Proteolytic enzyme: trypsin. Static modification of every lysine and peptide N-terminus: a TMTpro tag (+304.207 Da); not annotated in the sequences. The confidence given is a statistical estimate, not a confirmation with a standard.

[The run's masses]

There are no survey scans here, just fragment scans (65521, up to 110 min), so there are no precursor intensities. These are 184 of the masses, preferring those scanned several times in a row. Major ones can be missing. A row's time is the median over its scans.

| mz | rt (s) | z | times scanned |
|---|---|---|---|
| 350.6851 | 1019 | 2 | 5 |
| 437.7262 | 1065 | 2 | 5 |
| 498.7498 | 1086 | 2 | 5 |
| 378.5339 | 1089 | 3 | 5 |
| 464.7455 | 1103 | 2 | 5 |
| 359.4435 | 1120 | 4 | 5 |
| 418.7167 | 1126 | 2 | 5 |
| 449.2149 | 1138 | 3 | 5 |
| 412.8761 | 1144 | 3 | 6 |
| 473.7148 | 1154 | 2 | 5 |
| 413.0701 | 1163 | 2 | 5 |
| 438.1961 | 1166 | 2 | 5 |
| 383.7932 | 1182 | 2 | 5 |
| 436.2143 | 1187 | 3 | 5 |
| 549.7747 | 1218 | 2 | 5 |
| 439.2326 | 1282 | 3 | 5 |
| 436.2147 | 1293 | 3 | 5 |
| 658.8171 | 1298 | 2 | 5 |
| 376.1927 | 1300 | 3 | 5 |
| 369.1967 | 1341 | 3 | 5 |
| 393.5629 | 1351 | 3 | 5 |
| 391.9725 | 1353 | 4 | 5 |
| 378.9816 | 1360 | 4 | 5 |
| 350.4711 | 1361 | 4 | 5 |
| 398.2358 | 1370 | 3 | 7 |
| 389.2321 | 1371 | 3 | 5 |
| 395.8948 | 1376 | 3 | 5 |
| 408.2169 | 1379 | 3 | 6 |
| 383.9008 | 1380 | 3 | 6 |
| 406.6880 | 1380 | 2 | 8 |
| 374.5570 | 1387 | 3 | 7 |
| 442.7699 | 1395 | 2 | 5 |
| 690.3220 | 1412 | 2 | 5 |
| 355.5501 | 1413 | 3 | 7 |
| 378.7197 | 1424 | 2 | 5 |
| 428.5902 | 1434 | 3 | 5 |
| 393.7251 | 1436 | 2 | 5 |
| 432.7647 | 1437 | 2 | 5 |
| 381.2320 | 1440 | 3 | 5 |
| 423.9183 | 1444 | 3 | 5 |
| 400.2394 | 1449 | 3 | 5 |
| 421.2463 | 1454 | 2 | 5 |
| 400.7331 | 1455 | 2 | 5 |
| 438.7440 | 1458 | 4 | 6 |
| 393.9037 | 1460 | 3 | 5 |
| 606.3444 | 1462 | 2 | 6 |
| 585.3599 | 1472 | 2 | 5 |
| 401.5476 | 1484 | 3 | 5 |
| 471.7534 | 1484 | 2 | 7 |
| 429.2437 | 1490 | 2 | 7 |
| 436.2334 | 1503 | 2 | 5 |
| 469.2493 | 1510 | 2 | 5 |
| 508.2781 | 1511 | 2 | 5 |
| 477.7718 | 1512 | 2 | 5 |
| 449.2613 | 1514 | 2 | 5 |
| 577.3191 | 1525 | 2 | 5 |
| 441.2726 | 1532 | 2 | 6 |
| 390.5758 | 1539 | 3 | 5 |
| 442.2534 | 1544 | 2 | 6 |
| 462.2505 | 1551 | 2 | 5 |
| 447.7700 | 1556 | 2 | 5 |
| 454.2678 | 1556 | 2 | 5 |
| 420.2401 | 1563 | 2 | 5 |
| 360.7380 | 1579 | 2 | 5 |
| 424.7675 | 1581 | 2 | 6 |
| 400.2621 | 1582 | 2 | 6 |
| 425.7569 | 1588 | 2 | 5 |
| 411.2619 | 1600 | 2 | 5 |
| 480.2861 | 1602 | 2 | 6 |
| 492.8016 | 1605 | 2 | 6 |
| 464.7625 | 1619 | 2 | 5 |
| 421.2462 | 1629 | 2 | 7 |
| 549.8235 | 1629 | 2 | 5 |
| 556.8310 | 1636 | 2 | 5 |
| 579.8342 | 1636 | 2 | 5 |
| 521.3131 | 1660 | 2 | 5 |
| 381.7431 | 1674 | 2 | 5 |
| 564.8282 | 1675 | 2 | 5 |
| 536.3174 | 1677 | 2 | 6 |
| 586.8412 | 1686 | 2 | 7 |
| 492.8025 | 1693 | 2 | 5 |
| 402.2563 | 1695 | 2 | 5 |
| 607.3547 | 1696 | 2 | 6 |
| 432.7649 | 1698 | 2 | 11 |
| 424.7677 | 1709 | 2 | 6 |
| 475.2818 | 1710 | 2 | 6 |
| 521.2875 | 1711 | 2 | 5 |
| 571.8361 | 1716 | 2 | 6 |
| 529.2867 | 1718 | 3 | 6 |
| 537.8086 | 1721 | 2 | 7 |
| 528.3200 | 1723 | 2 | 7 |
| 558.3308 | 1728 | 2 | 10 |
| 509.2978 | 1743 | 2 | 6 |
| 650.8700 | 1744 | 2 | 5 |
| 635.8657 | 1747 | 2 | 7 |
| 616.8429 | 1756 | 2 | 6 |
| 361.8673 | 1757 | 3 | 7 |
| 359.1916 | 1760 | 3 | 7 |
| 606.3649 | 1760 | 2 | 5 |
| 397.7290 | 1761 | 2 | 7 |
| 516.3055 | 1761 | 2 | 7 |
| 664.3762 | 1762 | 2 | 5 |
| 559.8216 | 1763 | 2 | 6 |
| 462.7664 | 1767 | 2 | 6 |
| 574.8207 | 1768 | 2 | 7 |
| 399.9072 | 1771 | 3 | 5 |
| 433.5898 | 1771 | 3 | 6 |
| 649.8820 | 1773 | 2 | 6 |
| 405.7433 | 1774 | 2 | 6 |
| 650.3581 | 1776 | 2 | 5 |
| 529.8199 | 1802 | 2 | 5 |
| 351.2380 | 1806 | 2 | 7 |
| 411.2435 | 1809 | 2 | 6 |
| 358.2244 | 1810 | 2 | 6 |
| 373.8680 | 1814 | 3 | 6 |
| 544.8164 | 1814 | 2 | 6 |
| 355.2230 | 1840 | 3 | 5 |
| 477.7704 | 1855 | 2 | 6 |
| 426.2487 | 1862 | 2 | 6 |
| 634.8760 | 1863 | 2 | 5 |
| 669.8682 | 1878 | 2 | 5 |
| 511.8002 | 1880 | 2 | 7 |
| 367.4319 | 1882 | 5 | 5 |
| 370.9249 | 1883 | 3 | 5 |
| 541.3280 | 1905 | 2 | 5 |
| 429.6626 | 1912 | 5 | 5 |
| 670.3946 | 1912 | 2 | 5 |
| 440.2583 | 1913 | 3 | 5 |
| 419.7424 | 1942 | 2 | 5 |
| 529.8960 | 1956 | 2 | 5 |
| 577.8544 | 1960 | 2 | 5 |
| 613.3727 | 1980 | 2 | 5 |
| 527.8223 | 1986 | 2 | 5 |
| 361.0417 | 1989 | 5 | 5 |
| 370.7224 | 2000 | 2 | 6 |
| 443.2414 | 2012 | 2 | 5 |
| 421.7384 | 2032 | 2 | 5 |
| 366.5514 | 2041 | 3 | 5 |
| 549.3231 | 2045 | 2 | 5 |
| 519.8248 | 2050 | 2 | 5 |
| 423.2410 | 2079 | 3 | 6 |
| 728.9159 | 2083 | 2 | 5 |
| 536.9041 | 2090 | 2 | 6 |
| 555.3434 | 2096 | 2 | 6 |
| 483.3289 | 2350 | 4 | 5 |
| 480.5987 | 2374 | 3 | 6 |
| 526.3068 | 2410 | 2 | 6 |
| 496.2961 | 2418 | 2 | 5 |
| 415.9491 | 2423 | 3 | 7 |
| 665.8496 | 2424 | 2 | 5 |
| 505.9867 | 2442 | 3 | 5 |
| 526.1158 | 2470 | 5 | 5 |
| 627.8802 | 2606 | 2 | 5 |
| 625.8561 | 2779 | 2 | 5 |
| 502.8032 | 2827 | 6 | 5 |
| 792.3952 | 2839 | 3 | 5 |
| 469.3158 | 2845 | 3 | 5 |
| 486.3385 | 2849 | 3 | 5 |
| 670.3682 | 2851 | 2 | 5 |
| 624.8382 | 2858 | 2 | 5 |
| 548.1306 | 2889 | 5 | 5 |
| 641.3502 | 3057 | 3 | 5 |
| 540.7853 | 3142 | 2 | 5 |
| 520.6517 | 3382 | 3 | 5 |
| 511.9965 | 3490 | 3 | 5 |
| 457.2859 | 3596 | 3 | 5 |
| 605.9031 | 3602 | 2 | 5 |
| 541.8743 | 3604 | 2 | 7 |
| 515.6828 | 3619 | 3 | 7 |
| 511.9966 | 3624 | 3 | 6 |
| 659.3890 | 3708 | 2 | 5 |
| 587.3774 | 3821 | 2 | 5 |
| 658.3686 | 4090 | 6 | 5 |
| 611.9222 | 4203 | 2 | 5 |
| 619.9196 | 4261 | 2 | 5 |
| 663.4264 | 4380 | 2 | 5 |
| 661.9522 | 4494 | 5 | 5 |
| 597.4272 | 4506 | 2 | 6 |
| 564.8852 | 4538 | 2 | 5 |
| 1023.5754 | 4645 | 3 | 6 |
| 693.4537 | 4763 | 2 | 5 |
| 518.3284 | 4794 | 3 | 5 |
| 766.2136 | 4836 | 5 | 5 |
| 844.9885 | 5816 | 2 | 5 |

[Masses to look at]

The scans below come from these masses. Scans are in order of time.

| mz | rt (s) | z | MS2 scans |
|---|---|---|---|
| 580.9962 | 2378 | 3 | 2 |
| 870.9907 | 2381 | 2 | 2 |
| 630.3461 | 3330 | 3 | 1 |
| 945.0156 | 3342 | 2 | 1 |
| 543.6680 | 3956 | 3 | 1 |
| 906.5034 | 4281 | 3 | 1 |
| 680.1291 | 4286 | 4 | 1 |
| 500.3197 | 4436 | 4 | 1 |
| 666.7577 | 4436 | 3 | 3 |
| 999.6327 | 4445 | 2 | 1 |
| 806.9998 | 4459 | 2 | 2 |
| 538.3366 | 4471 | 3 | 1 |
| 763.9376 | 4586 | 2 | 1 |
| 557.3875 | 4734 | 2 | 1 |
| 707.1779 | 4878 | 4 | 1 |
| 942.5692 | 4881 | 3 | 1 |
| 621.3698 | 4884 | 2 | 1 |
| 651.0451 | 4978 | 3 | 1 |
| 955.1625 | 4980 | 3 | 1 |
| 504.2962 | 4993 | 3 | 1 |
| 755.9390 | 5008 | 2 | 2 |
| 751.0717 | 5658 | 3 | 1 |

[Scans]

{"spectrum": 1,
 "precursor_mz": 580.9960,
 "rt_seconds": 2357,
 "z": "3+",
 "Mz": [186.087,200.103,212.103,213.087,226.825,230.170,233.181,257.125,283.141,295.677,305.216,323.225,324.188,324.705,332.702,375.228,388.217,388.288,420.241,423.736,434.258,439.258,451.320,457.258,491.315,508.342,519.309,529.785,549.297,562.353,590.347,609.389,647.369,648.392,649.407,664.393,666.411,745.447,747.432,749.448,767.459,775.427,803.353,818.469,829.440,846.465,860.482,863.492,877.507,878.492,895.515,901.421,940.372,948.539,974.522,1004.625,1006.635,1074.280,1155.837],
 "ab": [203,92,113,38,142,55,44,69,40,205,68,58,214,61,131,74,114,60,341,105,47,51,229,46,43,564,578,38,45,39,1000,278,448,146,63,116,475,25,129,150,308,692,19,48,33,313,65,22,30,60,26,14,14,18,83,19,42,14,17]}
Possible sequences:
#1 DVAGQAQTGTGK, 99%
Fragment ions: {"b3": 590.347, "b5": 775.427, "b2": 519.309, "y2": 508.342, "y4": 666.411, "b4": 647.369, "b1": 420.241, "b6": 846.465, "y5": 767.459, "y3": 609.389, "y1": 451.320, "internal GQ": 186.087, "y5-H2O": 749.448, "a5": 747.432, "internal QA": 200.103, "b7": 974.522, "y5-H2O²⁺": 375.228, "internal AGQ": 257.125, "tag ion": 305.216, "y4-H2O²⁺": 324.705, "y6-NH3": 878.492, "y6-H2O²⁺": 439.258, "a6": 818.469, "a2": 491.315, "a3": 562.353, "b6-NH3": 829.440, "y6-H2O": 877.507, "y6": 895.515, "y7-H2O": 948.539}

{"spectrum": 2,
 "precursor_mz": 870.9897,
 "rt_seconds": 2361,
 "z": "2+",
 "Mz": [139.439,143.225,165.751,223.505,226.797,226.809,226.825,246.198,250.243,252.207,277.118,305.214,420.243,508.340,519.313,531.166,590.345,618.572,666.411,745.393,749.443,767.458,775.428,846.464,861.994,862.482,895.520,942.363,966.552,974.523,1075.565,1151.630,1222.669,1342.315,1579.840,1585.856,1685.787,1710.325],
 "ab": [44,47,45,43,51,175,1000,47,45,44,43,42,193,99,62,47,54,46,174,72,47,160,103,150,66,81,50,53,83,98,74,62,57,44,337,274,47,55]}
Same neutral mass as scan 1, in a different charge state and at about the same time. The peaks in common include that scan's b3, b5, b6, b7, y2, y4, y5 and y6.
Possible sequences:
#1 DVAGQAQTGTGK, 99%
Fragment ions: {"b1": 420.243, "y4": 666.411, "y5": 767.458, "b6": 846.464, "b5": 775.428, "y2": 508.340, "b7": 974.523, "y7": 966.552, "parent-NH3²⁺": 862.482, "b8": 1075.565, "parent-H2O²⁺": 861.994, "y9": 1151.630, "b2": 519.313, "y10": 1222.669, "b3": 590.345, "y6": 895.520, "y5-H2O": 749.443, "tag ion": 305.214}

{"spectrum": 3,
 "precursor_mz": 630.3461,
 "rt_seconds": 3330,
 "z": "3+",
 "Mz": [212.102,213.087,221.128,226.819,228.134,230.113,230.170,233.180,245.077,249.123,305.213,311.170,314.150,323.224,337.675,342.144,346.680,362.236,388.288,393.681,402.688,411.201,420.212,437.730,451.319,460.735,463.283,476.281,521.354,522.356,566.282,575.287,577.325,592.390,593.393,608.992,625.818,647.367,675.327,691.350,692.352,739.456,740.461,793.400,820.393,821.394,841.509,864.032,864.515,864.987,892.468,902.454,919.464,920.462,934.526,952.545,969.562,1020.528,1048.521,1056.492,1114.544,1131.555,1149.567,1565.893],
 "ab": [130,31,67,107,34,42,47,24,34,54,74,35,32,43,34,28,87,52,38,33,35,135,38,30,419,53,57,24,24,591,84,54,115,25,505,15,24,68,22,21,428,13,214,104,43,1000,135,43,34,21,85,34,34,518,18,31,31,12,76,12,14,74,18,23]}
Possible sequences:
#1 GTNDEVQTFAAK, 99%
Fragment ions: {"b5": 821.394, "y2": 522.356, "b6": 920.462, "y3": 593.393, "b4": 692.352, "y1": 451.319, "y4": 740.461, "y5": 841.509, "internal QT-H2O": 212.102, "b3": 577.325, "a5": 793.400, "a6": 892.468, "b7": 1048.521, "tag ion": 305.213, "b8-H2O": 1131.555, "internal TF-CO": 221.128, "b2": 463.283, "internal TF": 249.123, "b1": 362.236, "internal QT": 230.113, "internal VQ": 228.134, "internal DE": 245.077, "b6-H2O": 902.454, "y6-NH3": 952.545, "y6": 969.562, "y6-H2O²⁺": 476.281, "b4-NH3": 675.327, "b8": 1149.567, "a7": 1020.528}

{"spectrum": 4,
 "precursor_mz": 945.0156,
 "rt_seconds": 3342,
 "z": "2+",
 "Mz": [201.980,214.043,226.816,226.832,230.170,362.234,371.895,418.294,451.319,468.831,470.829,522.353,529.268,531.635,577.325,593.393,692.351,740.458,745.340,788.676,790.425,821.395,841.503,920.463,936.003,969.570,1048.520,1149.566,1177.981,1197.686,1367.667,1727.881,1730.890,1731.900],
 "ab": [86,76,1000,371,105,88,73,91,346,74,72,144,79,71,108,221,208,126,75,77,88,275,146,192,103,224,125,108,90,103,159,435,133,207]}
The same neutral mass as scan 3, at another charge and at about the same time. Shared peaks include that scan's b7, b8, y1, y2, y3, y4, y5 and y6.
Possible sequences:
#1 GTNDEVQTFAAK, 99%
Fragment ions: {"y1": 451.319, "b5": 821.395, "y6": 969.570, "y3": 593.393, "b4": 692.351, "b6": 920.463, "b10": 1367.667, "y5": 841.503, "y2": 522.353, "y4": 740.458, "b7": 1048.520, "b8": 1149.566, "b3": 577.325, "y8": 1197.686, "parent-H2O²⁺": 936.003, "b1": 362.234}

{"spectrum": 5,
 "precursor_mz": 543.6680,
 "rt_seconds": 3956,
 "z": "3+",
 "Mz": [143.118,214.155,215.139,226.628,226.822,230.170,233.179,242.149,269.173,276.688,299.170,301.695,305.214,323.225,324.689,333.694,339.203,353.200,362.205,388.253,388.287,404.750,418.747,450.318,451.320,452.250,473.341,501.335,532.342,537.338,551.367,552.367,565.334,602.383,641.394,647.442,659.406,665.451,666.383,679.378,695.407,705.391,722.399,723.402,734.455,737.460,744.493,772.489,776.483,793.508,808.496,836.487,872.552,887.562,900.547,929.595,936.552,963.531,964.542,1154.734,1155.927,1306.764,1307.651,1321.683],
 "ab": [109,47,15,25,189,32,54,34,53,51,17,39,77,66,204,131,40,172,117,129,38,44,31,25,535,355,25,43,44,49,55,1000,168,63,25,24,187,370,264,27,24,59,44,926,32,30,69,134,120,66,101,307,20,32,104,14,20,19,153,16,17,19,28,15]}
Possible sequences:
#1 M(+15.99)ITGIQITK, 99%
Fragment ions: {"y2": 552.367, "b4": 723.402, "y1": 451.320, "y3": 665.451, "b1": 452.250, "b5": 836.487, "b3": 666.383, "b4-CH4SO": 659.406, "b2": 565.334, "b6": 964.542, "b5-CH4SO": 772.489, "y4-H2O²⁺": 388.253, "y4-NH3": 776.483, "b6-CH4SO": 900.547, "a5": 808.496, "tag ion": 305.214, "y4": 793.508, "b3-CH4SO": 602.383, "b4-H2O": 705.391, "y2²⁺": 276.688, "a2": 537.338, "internal IQ-CO": 214.155, "b2-CH4SO": 501.335, "internal IQ": 242.149, "a4": 695.407, "y3-H2O": 647.442, "a6": 936.552, "internal GIQ": 299.170, "internal IT": 215.139}

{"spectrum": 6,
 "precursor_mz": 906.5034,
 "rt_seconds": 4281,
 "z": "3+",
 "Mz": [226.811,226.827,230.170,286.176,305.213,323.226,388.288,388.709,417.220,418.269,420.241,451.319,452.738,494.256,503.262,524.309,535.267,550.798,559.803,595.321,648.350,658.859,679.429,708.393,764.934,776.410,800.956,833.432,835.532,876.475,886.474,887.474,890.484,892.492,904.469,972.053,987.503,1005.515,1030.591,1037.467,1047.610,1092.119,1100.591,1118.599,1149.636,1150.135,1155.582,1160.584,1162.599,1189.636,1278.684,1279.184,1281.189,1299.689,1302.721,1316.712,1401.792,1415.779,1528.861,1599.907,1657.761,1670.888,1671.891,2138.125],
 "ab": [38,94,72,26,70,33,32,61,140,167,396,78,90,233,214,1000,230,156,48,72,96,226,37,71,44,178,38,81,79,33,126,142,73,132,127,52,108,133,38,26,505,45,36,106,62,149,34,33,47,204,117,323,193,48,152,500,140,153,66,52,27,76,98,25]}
Possible sequences:
#1 N(+0.98)DLQGATLAIVPGDPDRVEK, 99%
Fragment ions: {"y6²⁺": 524.309, "y6": 1047.610, "y9": 1316.712, "b1": 420.241, "b2": 535.267, "y9²⁺": 658.859, "b9": 1189.636, "b4": 776.410, "y4²⁺": 418.269, "y10": 1415.779, "b10": 1302.721, "y19²⁺ M+1": 1150.135, "b11": 1401.792, "b7": 1005.515, "b6": 904.469, "b7-H2O": 987.503, "b8": 1118.599, "b14 M+1": 1671.891, "b3": 648.350, "b5": 833.432, "y4": 835.532, "y1": 451.319, "b14": 1670.888, "y10²⁺": 708.393, "tag ion": 305.213, "y11": 1528.861, "y19²⁺": 1149.636, "y12": 1599.907, "y9-NH3": 1299.689, "y18²⁺": 1092.119, "y11²⁺": 764.934, "y6-NH3": 1030.591, "y3": 679.429, "b8-H2O": 1100.591, "a6": 876.475, "internal ATL": 286.176, "b18": 2138.125}

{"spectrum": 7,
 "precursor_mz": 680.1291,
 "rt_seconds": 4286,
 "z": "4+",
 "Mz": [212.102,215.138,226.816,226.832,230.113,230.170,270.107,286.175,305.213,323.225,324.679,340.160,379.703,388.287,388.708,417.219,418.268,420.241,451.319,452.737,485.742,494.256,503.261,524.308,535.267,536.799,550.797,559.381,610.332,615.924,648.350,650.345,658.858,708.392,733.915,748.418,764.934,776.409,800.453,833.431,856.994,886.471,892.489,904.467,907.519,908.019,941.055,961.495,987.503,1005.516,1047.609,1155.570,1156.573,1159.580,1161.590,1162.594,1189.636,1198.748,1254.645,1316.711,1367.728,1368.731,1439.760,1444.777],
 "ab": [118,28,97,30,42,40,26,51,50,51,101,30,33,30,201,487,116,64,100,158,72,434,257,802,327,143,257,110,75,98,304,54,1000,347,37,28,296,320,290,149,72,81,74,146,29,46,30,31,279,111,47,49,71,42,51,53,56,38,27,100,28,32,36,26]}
Same neutral mass as scan 6, at another charge and at about the same time. The peaks in common include that scan's y1, y4²⁺, y6, y6²⁺, y9, y9²⁺, y10²⁺ and y11²⁺.
Possible sequences:
#1 N(+0.98)DLQGATLAIVPGDPDRVEK, 99%
Fragment ions: {"y9²⁺": 658.858, "y6²⁺": 524.308, "y10²⁺": 708.392, "b2": 535.267, "b4": 776.409, "b3": 648.350, "y11²⁺": 764.934, "y12²⁺": 800.453, "b7-H2O": 987.503, "b5": 833.431, "b6": 904.467, "internal GAT-H2O": 212.102, "y4²⁺": 418.268, "b7": 1005.516, "y9": 1316.711, "y1": 451.319, "y8²⁺": 610.332, "y13²⁺": 856.994, "b1": 420.241, "b9": 1189.636, "y9-NH3²⁺": 650.345, "internal ATL": 286.175, "tag ion": 305.213, "y6": 1047.609, "y14²⁺ M+1": 908.019, "internal GAT": 230.113, "y14²⁺": 907.519, "a4": 748.418, "internal TL": 215.138, "internal PGD": 270.107}

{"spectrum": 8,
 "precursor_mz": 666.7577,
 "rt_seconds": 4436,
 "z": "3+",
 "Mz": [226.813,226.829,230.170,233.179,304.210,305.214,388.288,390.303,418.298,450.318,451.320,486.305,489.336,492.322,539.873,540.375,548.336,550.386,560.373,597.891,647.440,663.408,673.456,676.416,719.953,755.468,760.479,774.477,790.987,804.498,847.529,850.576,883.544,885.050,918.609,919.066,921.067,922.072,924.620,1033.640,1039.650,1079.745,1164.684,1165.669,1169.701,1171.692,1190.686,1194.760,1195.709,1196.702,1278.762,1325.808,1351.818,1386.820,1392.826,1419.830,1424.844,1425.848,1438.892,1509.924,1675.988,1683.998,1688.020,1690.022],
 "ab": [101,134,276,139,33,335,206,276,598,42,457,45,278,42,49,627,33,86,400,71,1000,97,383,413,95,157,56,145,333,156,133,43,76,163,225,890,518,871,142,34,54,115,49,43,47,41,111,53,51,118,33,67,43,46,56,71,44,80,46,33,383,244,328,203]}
Possible sequences:
#1 IAALMDKPVK, 99%
Fragment ions: {"y3": 647.440, "y4²⁺": 540.375, "b1": 418.298, "y1": 451.320, "b7²⁺": 676.416, "b3": 560.373, "b4": 673.456, "tag ion": 305.214, "y9²⁺": 790.987, "b2": 489.336, "a1": 390.303, "y8²⁺": 755.468, "b5": 804.498, "b9²⁺": 774.477, "y4": 1079.745, "y6²⁺": 663.408, "y7²⁺": 719.953, "y2": 550.386, "y5²⁺": 597.891, "y6": 1325.808, "y5": 1194.760, "y7": 1438.892, "b7": 1351.818, "y8": 1509.924, "internal DK": 548.336}

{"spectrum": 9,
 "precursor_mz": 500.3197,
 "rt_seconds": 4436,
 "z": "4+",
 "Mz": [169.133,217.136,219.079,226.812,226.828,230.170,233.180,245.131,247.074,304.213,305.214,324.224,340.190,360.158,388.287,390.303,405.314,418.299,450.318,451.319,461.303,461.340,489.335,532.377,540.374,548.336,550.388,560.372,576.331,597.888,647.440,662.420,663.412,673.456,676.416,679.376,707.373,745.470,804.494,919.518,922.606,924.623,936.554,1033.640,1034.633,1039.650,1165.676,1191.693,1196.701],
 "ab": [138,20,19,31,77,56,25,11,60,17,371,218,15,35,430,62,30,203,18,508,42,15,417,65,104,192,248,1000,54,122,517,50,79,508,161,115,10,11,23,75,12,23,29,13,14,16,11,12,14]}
Same neutral mass as scan 8, in a different charge state and at about the same time. Recurring here: scan 8's b5, b7²⁺, y1, y2, y3, y4²⁺, y5²⁺ and y6²⁺.
Possible sequences:
#1 IAALMDKPVK, 99%
Fragment ions: {"b3": 560.372, "y3": 647.440, "y1": 451.319, "b4": 673.456, "b2": 489.335, "tag ion": 305.214, "y2": 550.388, "y3²⁺": 324.224, "b1": 418.299, "internal DK": 548.336, "b7²⁺": 676.416, "y5²⁺": 597.888, "internal MDK": 679.376, "y4²⁺": 540.374, "y6²⁺": 663.412, "b6": 919.518, "a3": 532.377, "a1": 390.303, "internal MD": 247.074, "internal LMD": 360.158, "b5": 804.494, "internal LM-CO": 217.136, "internal MD-CO": 219.079, "a2": 461.340, "internal LM": 245.131}

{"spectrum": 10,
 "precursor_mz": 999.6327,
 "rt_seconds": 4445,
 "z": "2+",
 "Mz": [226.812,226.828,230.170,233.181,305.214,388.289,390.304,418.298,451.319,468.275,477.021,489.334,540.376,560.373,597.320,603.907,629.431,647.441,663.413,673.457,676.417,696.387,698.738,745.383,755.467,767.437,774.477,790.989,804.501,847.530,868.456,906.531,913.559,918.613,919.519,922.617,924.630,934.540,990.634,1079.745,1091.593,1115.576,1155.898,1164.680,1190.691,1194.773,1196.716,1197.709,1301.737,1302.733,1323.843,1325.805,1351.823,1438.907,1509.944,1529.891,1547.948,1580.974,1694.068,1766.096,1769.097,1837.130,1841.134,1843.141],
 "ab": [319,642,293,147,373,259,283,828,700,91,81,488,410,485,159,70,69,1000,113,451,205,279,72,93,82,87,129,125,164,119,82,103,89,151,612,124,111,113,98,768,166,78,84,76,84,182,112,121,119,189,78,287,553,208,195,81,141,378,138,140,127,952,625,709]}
Same neutral mass as scan 8, in a different charge state and at about the same time. Recurring here: scan 8's y4, y5, y6, y6²⁺, y7, y8, y8²⁺ and y9²⁺.
Possible sequences:
#1 IAALMDKPVK, 99%
Fragment ions: {"y3": 647.441, "b1": 418.298, "y4": 1079.745, "y1": 451.319, "b6": 919.519, "b7": 1351.823, "b2": 489.334, "b3": 560.373, "b4": 673.457, "y9": 1580.974, "tag ion": 305.214, "y6": 1325.805, "a1": 390.304, "y7": 1438.907, "b7²⁺": 676.417, "y8": 1509.944, "y5": 1194.773, "b5": 804.501, "b9": 1547.948, "b9²⁺": 774.477, "y9²⁺": 790.989, "y6²⁺": 663.413, "parent-H2O²⁺": 990.634, "y8²⁺": 755.467, "y3-H2O": 629.431}

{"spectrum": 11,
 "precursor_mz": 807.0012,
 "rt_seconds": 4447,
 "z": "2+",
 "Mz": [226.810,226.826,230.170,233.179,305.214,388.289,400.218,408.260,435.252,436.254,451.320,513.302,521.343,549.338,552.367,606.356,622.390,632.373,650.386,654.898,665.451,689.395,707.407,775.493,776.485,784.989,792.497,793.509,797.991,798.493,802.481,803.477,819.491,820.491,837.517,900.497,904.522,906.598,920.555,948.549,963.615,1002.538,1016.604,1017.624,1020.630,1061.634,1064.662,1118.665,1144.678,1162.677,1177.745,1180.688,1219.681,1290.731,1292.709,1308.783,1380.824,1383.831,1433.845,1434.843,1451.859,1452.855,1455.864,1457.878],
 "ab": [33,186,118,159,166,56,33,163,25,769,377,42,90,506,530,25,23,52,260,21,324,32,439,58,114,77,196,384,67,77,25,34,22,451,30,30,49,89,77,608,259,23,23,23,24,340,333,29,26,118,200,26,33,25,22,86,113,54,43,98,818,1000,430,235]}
Against scan 5, this peptide measures about 15.99 Da lighter. Recurring here: scan 5's y1, y2, y3 and y4. Moved by the same mass: scan 5's b1 to 436.254, b2 to 549.338, b3 to 650.386, b4 to 707.407, b5 to 820.491.
Possible sequences:
#1 MITGIQITK, 99%
Fragment ions: {"b1": 436.254, "b6": 948.549, "y2": 552.367, "b2": 549.338, "b5": 820.491, "b4": 707.407, "y4": 793.509, "y1": 451.320, "b7": 1061.634, "y7": 1064.662, "y3": 665.451, "b3": 650.386, "y6": 963.615, "y8": 1177.745, "a5": 792.497, "tag ion": 305.214, "a1": 408.260, "b8": 1162.677, "y4-NH3": 776.485, "a2": 521.343, "y5": 906.598, "parent-NH3²⁺": 798.493, "a6": 920.555, "parent-H2O²⁺": 797.991, "y4-H2O": 775.493, "b3-H2O": 632.373, "internal TGIQ": 400.218, "b4-H2O": 689.395, "b8-H2O": 1144.678, "b5-H2O": 802.481, "a3": 622.390}

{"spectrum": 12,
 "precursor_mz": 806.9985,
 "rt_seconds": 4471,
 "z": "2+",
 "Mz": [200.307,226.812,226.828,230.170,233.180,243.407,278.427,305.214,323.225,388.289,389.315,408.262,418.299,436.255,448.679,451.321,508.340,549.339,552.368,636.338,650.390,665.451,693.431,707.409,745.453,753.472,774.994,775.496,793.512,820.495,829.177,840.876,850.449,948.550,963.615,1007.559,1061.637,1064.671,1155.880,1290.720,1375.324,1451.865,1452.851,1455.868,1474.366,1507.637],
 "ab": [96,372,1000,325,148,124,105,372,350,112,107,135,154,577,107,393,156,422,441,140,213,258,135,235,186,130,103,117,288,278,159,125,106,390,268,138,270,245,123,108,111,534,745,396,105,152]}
Same precursor as scan 11 and at about the same time. Recurring here: that scan's b6, b7, y1, y2, y3, y4, y6 and y7.
Possible sequences:
#1 MITGIQITK, 99%
Fragment ions: {"b1": 436.255, "y2": 552.368, "b2": 549.339, "y1": 451.321, "b6": 948.550, "tag ion": 305.214, "y4": 793.512, "b5": 820.495, "b7": 1061.637, "y6": 963.615, "y3": 665.451, "y7": 1064.671, "b4": 707.409, "b3": 650.390, "a1": 408.262, "y4-H2O": 775.496}

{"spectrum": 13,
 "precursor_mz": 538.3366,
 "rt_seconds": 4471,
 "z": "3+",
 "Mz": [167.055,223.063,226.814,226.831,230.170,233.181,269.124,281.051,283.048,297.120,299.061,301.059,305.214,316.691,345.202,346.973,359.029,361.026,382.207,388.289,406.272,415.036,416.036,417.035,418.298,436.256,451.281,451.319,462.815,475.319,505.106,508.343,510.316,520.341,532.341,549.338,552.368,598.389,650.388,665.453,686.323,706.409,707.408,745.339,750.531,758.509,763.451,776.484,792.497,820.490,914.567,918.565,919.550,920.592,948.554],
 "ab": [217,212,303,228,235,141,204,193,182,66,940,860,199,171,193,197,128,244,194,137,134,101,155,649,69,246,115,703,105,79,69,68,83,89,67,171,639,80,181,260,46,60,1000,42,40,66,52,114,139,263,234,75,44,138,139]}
Same neutral mass as scan 11, in a different charge state and at about the same time. The peaks in common include that scan's b2, b3, b4, b5, b6, y1, y2 and y3.
Possible sequences:
#1 MITGIQITK, 99%
Fragment ions: {"b4": 707.408, "y1": 451.319, "y2": 552.368, "b5": 820.490, "y3": 665.453, "b1": 436.256, "tag ion": 305.214, "b3": 650.388, "b2": 549.338, "b6": 948.554, "a5": 792.497, "y4-NH3": 776.484}

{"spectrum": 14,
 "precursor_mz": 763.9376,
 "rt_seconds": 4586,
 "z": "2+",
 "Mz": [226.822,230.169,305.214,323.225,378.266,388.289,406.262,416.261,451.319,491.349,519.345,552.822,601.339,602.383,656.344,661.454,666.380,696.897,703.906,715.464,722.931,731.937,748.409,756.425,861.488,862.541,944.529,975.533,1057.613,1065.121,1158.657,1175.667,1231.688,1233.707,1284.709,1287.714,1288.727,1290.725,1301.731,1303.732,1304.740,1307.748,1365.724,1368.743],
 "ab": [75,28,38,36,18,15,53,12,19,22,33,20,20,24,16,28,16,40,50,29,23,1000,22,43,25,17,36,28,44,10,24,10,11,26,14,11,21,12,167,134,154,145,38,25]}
Possible sequences:
#1 TLM(+15.99)IFGQGALR, 90%
Fragment ions: {"parent-CH4SO²⁺": 731.937, "b1": 406.262, "y10-CH4SO": 1057.613, "tag ion": 305.214, "y9-CH4SO": 944.529, "b2": 519.345, "b4-CH4SO": 715.464, "y8": 861.488, "b3-CH4SO": 602.383, "y7": 748.409, "a2": 491.349, "y6": 601.339, "a1": 378.266, "b3": 666.380, "y4": 416.261, "b9-CH4SO": 1175.667}

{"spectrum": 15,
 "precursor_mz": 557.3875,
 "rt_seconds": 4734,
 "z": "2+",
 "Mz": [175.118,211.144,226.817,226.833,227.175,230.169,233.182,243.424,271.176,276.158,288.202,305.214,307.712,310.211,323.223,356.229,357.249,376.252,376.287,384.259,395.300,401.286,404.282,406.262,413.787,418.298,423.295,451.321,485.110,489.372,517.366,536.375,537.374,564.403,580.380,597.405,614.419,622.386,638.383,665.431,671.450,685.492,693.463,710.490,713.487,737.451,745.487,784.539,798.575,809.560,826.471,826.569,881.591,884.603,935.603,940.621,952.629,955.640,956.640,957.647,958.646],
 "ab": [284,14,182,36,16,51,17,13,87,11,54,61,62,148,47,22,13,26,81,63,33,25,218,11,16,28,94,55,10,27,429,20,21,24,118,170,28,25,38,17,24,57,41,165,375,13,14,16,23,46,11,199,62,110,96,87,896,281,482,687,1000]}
Possible sequences:
#1 VLPVIIR, 98%
Fragment ions: {"b2": 517.366, "b4": 713.487, "y1": 175.118, "b1": 404.282, "b5": 826.569, "y5": 597.405, "y6": 710.490, "internal LPV": 310.211, "y5-NH3": 580.380, "internal LPVI": 423.295, "y2-NH3": 271.176, "a1": 376.287, "y3-NH3": 384.259, "tag ion": 305.214, "a4": 685.492, "y2": 288.202, "y6-NH3": 693.463, "b3": 614.419, "a2": 489.372, "y3": 401.286, "a5": 798.575}

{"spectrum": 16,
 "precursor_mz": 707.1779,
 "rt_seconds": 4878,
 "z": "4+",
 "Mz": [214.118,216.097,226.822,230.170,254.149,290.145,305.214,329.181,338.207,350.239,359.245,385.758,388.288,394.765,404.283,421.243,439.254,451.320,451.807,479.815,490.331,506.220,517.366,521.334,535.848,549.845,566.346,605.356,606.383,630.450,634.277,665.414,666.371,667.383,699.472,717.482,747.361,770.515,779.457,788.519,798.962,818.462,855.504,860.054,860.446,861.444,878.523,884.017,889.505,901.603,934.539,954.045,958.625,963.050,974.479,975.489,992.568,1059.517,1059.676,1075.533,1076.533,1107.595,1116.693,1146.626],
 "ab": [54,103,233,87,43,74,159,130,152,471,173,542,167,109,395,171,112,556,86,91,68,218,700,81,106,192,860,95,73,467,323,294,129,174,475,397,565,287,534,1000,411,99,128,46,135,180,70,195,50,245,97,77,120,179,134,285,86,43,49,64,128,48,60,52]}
Possible sequences:
#1 VIISALGTGIGKDNVNVDK, 99%
Fragment ions: {"b5": 788.519, "y2": 566.346, "b2": 517.366, "y1": 451.320, "y4": 779.457, "b4-H2O": 699.472, "b3": 630.450, "y9²⁺": 798.962, "b4": 717.482, "b1": 404.283, "y3": 665.414, "b5-H2O": 770.515, "b6": 901.603, "y11²⁺": 884.017, "y13²⁺": 963.050, "tag ion": 305.214, "internal SALG": 329.181, "y10²⁺": 855.504, "b7": 958.625, "internal GTG": 216.097, "y12²⁺": 934.539, "internal GKD": 605.356, "y6": 992.568, "y13-H2O²⁺": 954.045, "y5": 878.523, "internal GK": 490.331, "b9": 1116.693, "internal NV": 214.118, "b8": 1059.676, "y7": 1107.595, "b12²⁺": 860.054}

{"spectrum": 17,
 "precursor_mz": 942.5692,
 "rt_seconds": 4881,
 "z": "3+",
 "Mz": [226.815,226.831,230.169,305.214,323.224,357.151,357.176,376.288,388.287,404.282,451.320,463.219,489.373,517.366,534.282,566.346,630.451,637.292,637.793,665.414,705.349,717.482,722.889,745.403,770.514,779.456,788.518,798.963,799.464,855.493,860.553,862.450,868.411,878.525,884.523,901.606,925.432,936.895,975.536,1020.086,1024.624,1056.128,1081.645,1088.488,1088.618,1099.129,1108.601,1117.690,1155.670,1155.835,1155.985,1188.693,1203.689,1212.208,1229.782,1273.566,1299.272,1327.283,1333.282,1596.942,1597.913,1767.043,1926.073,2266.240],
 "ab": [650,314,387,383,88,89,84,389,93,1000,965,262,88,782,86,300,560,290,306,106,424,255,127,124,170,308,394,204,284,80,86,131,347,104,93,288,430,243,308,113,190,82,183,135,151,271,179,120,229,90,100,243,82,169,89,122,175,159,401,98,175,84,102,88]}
Same neutral mass as scan 16, in a different charge state and at about the same time. The peaks in common include that scan's b5, b6, y1, y2, y3, y4, y5 and y9²⁺.
Possible sequences:
#1 VIISALGTGIGKDNVNVDK, 99%
Fragment ions: {"b1": 404.282, "y1": 451.320, "b2": 517.366, "b3": 630.451, "b5": 788.518, "a1": 376.288, "tag ion": 305.214, "y6-NH3": 975.536, "y4": 779.456, "y2": 566.346, "b6": 901.606, "y9²⁺ M+1": 799.464, "b4": 717.482, "parent-NH3³⁺": 936.895, "y9²⁺": 798.963, "b5-H2O": 770.514, "y3": 665.414, "y5": 878.525, "b10": 1229.782, "a2": 489.373}

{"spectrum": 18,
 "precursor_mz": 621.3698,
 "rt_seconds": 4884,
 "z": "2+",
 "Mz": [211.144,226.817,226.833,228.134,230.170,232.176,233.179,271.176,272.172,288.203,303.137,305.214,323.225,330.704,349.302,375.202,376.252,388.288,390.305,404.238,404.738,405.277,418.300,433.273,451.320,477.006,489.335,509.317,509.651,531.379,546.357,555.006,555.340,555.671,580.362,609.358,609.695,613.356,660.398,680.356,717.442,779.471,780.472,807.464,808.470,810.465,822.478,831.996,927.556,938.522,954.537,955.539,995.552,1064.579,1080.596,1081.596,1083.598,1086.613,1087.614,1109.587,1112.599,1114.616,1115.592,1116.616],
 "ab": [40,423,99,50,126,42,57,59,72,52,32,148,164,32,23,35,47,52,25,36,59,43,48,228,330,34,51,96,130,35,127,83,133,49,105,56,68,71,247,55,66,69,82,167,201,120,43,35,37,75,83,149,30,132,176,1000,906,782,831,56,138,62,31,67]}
Possible sequences:
#1 QLNFFLR, 45%
Fragment ions: {"b3": 660.398, "b1": 433.273, "b4": 807.464, "tag ion": 305.214, "b2": 546.357, "b5": 954.537, "a4": 779.471, "y2-NH3": 271.176, "y2": 288.203, "a1": 405.277}

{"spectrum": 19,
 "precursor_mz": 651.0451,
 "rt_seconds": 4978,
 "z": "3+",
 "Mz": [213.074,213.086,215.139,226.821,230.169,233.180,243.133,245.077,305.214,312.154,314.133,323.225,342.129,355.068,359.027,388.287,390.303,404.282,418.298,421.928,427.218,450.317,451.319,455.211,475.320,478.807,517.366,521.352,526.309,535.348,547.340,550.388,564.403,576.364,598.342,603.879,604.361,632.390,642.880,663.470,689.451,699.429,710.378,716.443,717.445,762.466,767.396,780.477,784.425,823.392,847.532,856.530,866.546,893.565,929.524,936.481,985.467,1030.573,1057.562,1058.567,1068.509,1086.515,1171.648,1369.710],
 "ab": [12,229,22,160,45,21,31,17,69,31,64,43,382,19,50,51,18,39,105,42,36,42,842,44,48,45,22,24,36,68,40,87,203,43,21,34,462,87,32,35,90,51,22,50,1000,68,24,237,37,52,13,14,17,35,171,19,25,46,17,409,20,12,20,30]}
Possible sequences:
#1 IGELPDEIESIK, 99%
Fragment ions: {"b4": 717.445, "y1": 451.319, "b3": 604.361, "b7": 1058.567, "internal PDE": 342.129, "y4": 780.477, "internal PD": 213.086, "y2": 564.403, "b6": 929.524, "b1": 418.298, "a4": 689.451, "tag ion": 305.214, "y4-H2O": 762.466, "b4-H2O": 699.429, "b2": 475.320, "a7": 1030.573, "internal ELPD": 455.211, "a3": 576.364, "y5": 893.565, "internal EL": 243.133, "b10-H2O": 1369.710, "internal EL-CO": 215.139, "b8": 1171.648, "a1": 390.303, "internal DE": 245.077}

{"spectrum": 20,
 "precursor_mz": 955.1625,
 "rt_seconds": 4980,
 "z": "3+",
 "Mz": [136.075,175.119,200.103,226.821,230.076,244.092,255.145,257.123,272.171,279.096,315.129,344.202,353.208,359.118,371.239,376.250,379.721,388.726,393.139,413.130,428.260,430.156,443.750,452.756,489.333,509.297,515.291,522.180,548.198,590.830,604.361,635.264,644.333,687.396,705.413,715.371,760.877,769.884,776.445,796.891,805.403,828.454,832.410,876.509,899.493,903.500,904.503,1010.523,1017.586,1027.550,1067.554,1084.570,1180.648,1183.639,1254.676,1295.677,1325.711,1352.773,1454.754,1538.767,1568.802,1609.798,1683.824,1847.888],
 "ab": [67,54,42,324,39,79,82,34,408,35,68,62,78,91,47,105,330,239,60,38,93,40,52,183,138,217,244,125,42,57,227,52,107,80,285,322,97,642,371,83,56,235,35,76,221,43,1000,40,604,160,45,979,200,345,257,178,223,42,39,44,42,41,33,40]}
Possible sequences:
#1 AIDTAQIYDNEAAVGQAIAESGVPR, 99%
Fragment ions: {"b6": 904.503, "y11": 1084.570, "b7": 1017.586, "y2": 272.171, "b5": 776.445, "y12": 1183.639, "y7": 715.371, "b4": 705.413, "y13": 1254.676, "y5": 515.291, "y8": 828.454, "b3": 604.361, "y14": 1325.711, "y9": 899.493, "b8": 1180.648, "b9": 1295.677, "y10": 1027.550, "b2": 489.333, "internal YDNE": 522.180, "y6": 644.333, "b1": 376.250, "y4": 428.260, "internal DNE": 359.118, "y2-NH3": 255.145, "b4-H2O": 687.396, "internal NE": 244.092, "a6": 876.509, "internal NEA": 315.129, "Y immonium": 136.075, "internal YDN": 393.139, "y1": 175.119, "y3": 371.239, "y11-NH3": 1067.554, "b11": 1538.767, "internal AQ": 200.103, "y16": 1568.802, "b12": 1609.798, "internal DNEA": 430.156, "y10-NH3": 1010.523, "internal DN": 230.076, "y15": 1454.754, "internal YD": 279.096, "internal GQA": 257.123, "y17": 1683.824}

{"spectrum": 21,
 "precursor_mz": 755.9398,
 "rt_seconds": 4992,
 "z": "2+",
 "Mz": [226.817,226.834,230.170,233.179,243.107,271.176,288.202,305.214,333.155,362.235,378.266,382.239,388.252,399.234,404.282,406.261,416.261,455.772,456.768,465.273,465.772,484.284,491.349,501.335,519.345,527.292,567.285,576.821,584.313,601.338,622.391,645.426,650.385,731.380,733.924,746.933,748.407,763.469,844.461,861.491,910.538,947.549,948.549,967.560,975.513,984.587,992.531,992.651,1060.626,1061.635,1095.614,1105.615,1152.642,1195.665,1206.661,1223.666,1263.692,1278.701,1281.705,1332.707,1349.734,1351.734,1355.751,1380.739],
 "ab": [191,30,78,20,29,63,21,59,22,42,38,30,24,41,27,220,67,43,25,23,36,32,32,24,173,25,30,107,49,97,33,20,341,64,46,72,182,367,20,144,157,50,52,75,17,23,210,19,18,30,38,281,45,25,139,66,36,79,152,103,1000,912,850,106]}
Relative to scan 14, the neutral mass is about 16.00 Da lighter. Shared peaks include scan 14's b1, b2, y4, y6, y7 and y8. Moved by the same mass: scan 14's b3 to 650.385.
Possible sequences:
#1 TLMIFGQGALR, 99%
Fragment ions: {"b4": 763.469, "b3": 650.385, "y10": 1105.615, "b1": 406.261, "y9": 992.531, "y7": 748.407, "b2": 519.345, "b5": 910.538, "y8": 861.491, "y6": 601.338, "b6": 967.560, "parent-H2O²⁺": 746.933, "y4": 416.261, "b9": 1223.666, "y7-NH3": 731.380, "y2-NH3": 271.176, "tag ion": 305.214, "y6-NH3": 584.313, "b8": 1152.642, "y4-NH3": 399.234, "a1": 378.266, "b7": 1095.614, "a3": 622.391, "a2": 491.349, "internal GQG": 243.107, "y5-NH3": 527.292, "b2-H2O": 501.335, "internal FGQ": 333.155, "y2": 288.202, "y8-NH3": 844.461, "y9-NH3": 975.513}

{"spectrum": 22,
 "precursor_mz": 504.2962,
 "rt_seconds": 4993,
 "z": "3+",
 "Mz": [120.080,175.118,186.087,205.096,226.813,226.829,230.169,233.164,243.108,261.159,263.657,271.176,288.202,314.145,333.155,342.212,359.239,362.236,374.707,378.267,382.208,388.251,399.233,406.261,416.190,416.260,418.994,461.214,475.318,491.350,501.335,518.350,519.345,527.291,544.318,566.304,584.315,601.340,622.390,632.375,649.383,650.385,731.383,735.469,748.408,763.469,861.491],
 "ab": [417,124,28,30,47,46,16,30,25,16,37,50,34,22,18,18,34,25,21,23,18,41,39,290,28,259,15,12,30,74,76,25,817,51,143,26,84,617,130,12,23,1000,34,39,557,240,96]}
Same neutral mass as scan 21, in a different charge state and at about the same time. Recurring here: that scan's b2, b3, b4, y2, y4, y6, y7 and y8.
Possible sequences:
#1 TLMIFGQGALR, 99%
Fragment ions: {"b3": 650.385, "b2": 519.345, "y6": 601.340, "y7": 748.408, "F immonium": 120.080, "b1": 406.261, "y4": 416.260, "b4": 763.469, "y5": 544.318, "a3": 622.390, "y1": 175.118, "y8": 861.491, "y6-NH3": 584.315, "b2-H2O": 501.335, "a2": 491.350, "y5-NH3": 527.291, "y2-NH3": 271.176, "y4-NH3": 399.233, "a4": 735.469, "y3": 359.239, "y2": 288.202, "y7-NH3": 731.383, "internal FG": 205.096, "internal IF-CO": 233.164, "internal GQ": 186.087, "internal GQG": 243.108, "a1": 378.267, "internal GQGA": 314.145, "y7²⁺": 374.707, "internal FGQ": 333.155, "y3-NH3": 342.212, "internal IF": 261.159, "b3-H2O": 632.375}

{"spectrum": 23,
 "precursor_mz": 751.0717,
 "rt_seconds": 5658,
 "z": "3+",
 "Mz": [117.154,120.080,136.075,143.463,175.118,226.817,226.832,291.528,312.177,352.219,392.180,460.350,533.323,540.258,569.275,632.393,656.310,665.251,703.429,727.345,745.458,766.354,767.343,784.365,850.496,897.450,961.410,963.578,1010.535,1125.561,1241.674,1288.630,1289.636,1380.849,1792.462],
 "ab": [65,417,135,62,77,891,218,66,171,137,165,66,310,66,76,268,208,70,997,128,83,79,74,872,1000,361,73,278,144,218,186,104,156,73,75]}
Possible sequences:
#1 LDVAFLYDLLGASQEHR, 99%
Fragment ions: {"b5": 850.496, "b4": 703.429, "y7": 784.365, "F immonium": 120.080, "y8": 897.450, "b2": 533.323, "b6": 963.578, "b3": 632.393, "y10": 1125.561, "y5": 656.310, "b8": 1241.674, "y2": 312.177, "internal LYD": 392.180, "y11 M+1": 1289.636, "y9": 1010.535, "Y immonium": 136.075, "y6": 727.345, "y11": 1288.630, "y7-H2O": 766.354, "y1": 175.118, "y4": 569.275, "y7-NH3": 767.343}

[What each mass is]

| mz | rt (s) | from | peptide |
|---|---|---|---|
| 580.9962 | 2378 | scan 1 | DVAGQAQTGTGK |
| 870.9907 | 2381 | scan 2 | DVAGQAQTGTGK |
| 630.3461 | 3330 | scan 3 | GTNDEVQTFAAK |
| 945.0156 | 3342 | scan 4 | GTNDEVQTFAAK |
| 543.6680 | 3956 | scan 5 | M(+15.99)ITGIQITK |
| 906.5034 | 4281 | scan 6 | N(+0.98)DLQGATLAIVPGDPDRVEK |
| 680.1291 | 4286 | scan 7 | N(+0.98)DLQGATLAIVPGDPDRVEK |
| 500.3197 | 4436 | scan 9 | IAALMDKPVK |
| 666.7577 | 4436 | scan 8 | IAALMDKPVK |
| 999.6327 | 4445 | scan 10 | IAALMDKPVK |
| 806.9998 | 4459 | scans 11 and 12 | MITGIQITK |
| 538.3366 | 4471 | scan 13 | MITGIQITK |
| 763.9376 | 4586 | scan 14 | TLM(+15.99)IFGQGALR |
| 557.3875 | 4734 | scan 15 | VLPVIIR |
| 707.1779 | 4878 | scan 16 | VIISALGTGIGKDNVNVDK |
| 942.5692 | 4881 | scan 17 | VIISALGTGIGKDNVNVDK |
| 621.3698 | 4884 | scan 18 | QLNFFLR (only a guess) |
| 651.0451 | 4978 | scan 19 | IGELPDEIESIK |
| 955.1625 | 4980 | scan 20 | AIDTAQIYDNEAAVGQAIAESGVPR |
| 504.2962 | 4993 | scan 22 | TLMIFGQGALR |
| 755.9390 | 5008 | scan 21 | TLMIFGQGALR |
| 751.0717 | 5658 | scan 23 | LDVAFLYDLLGASQEHR |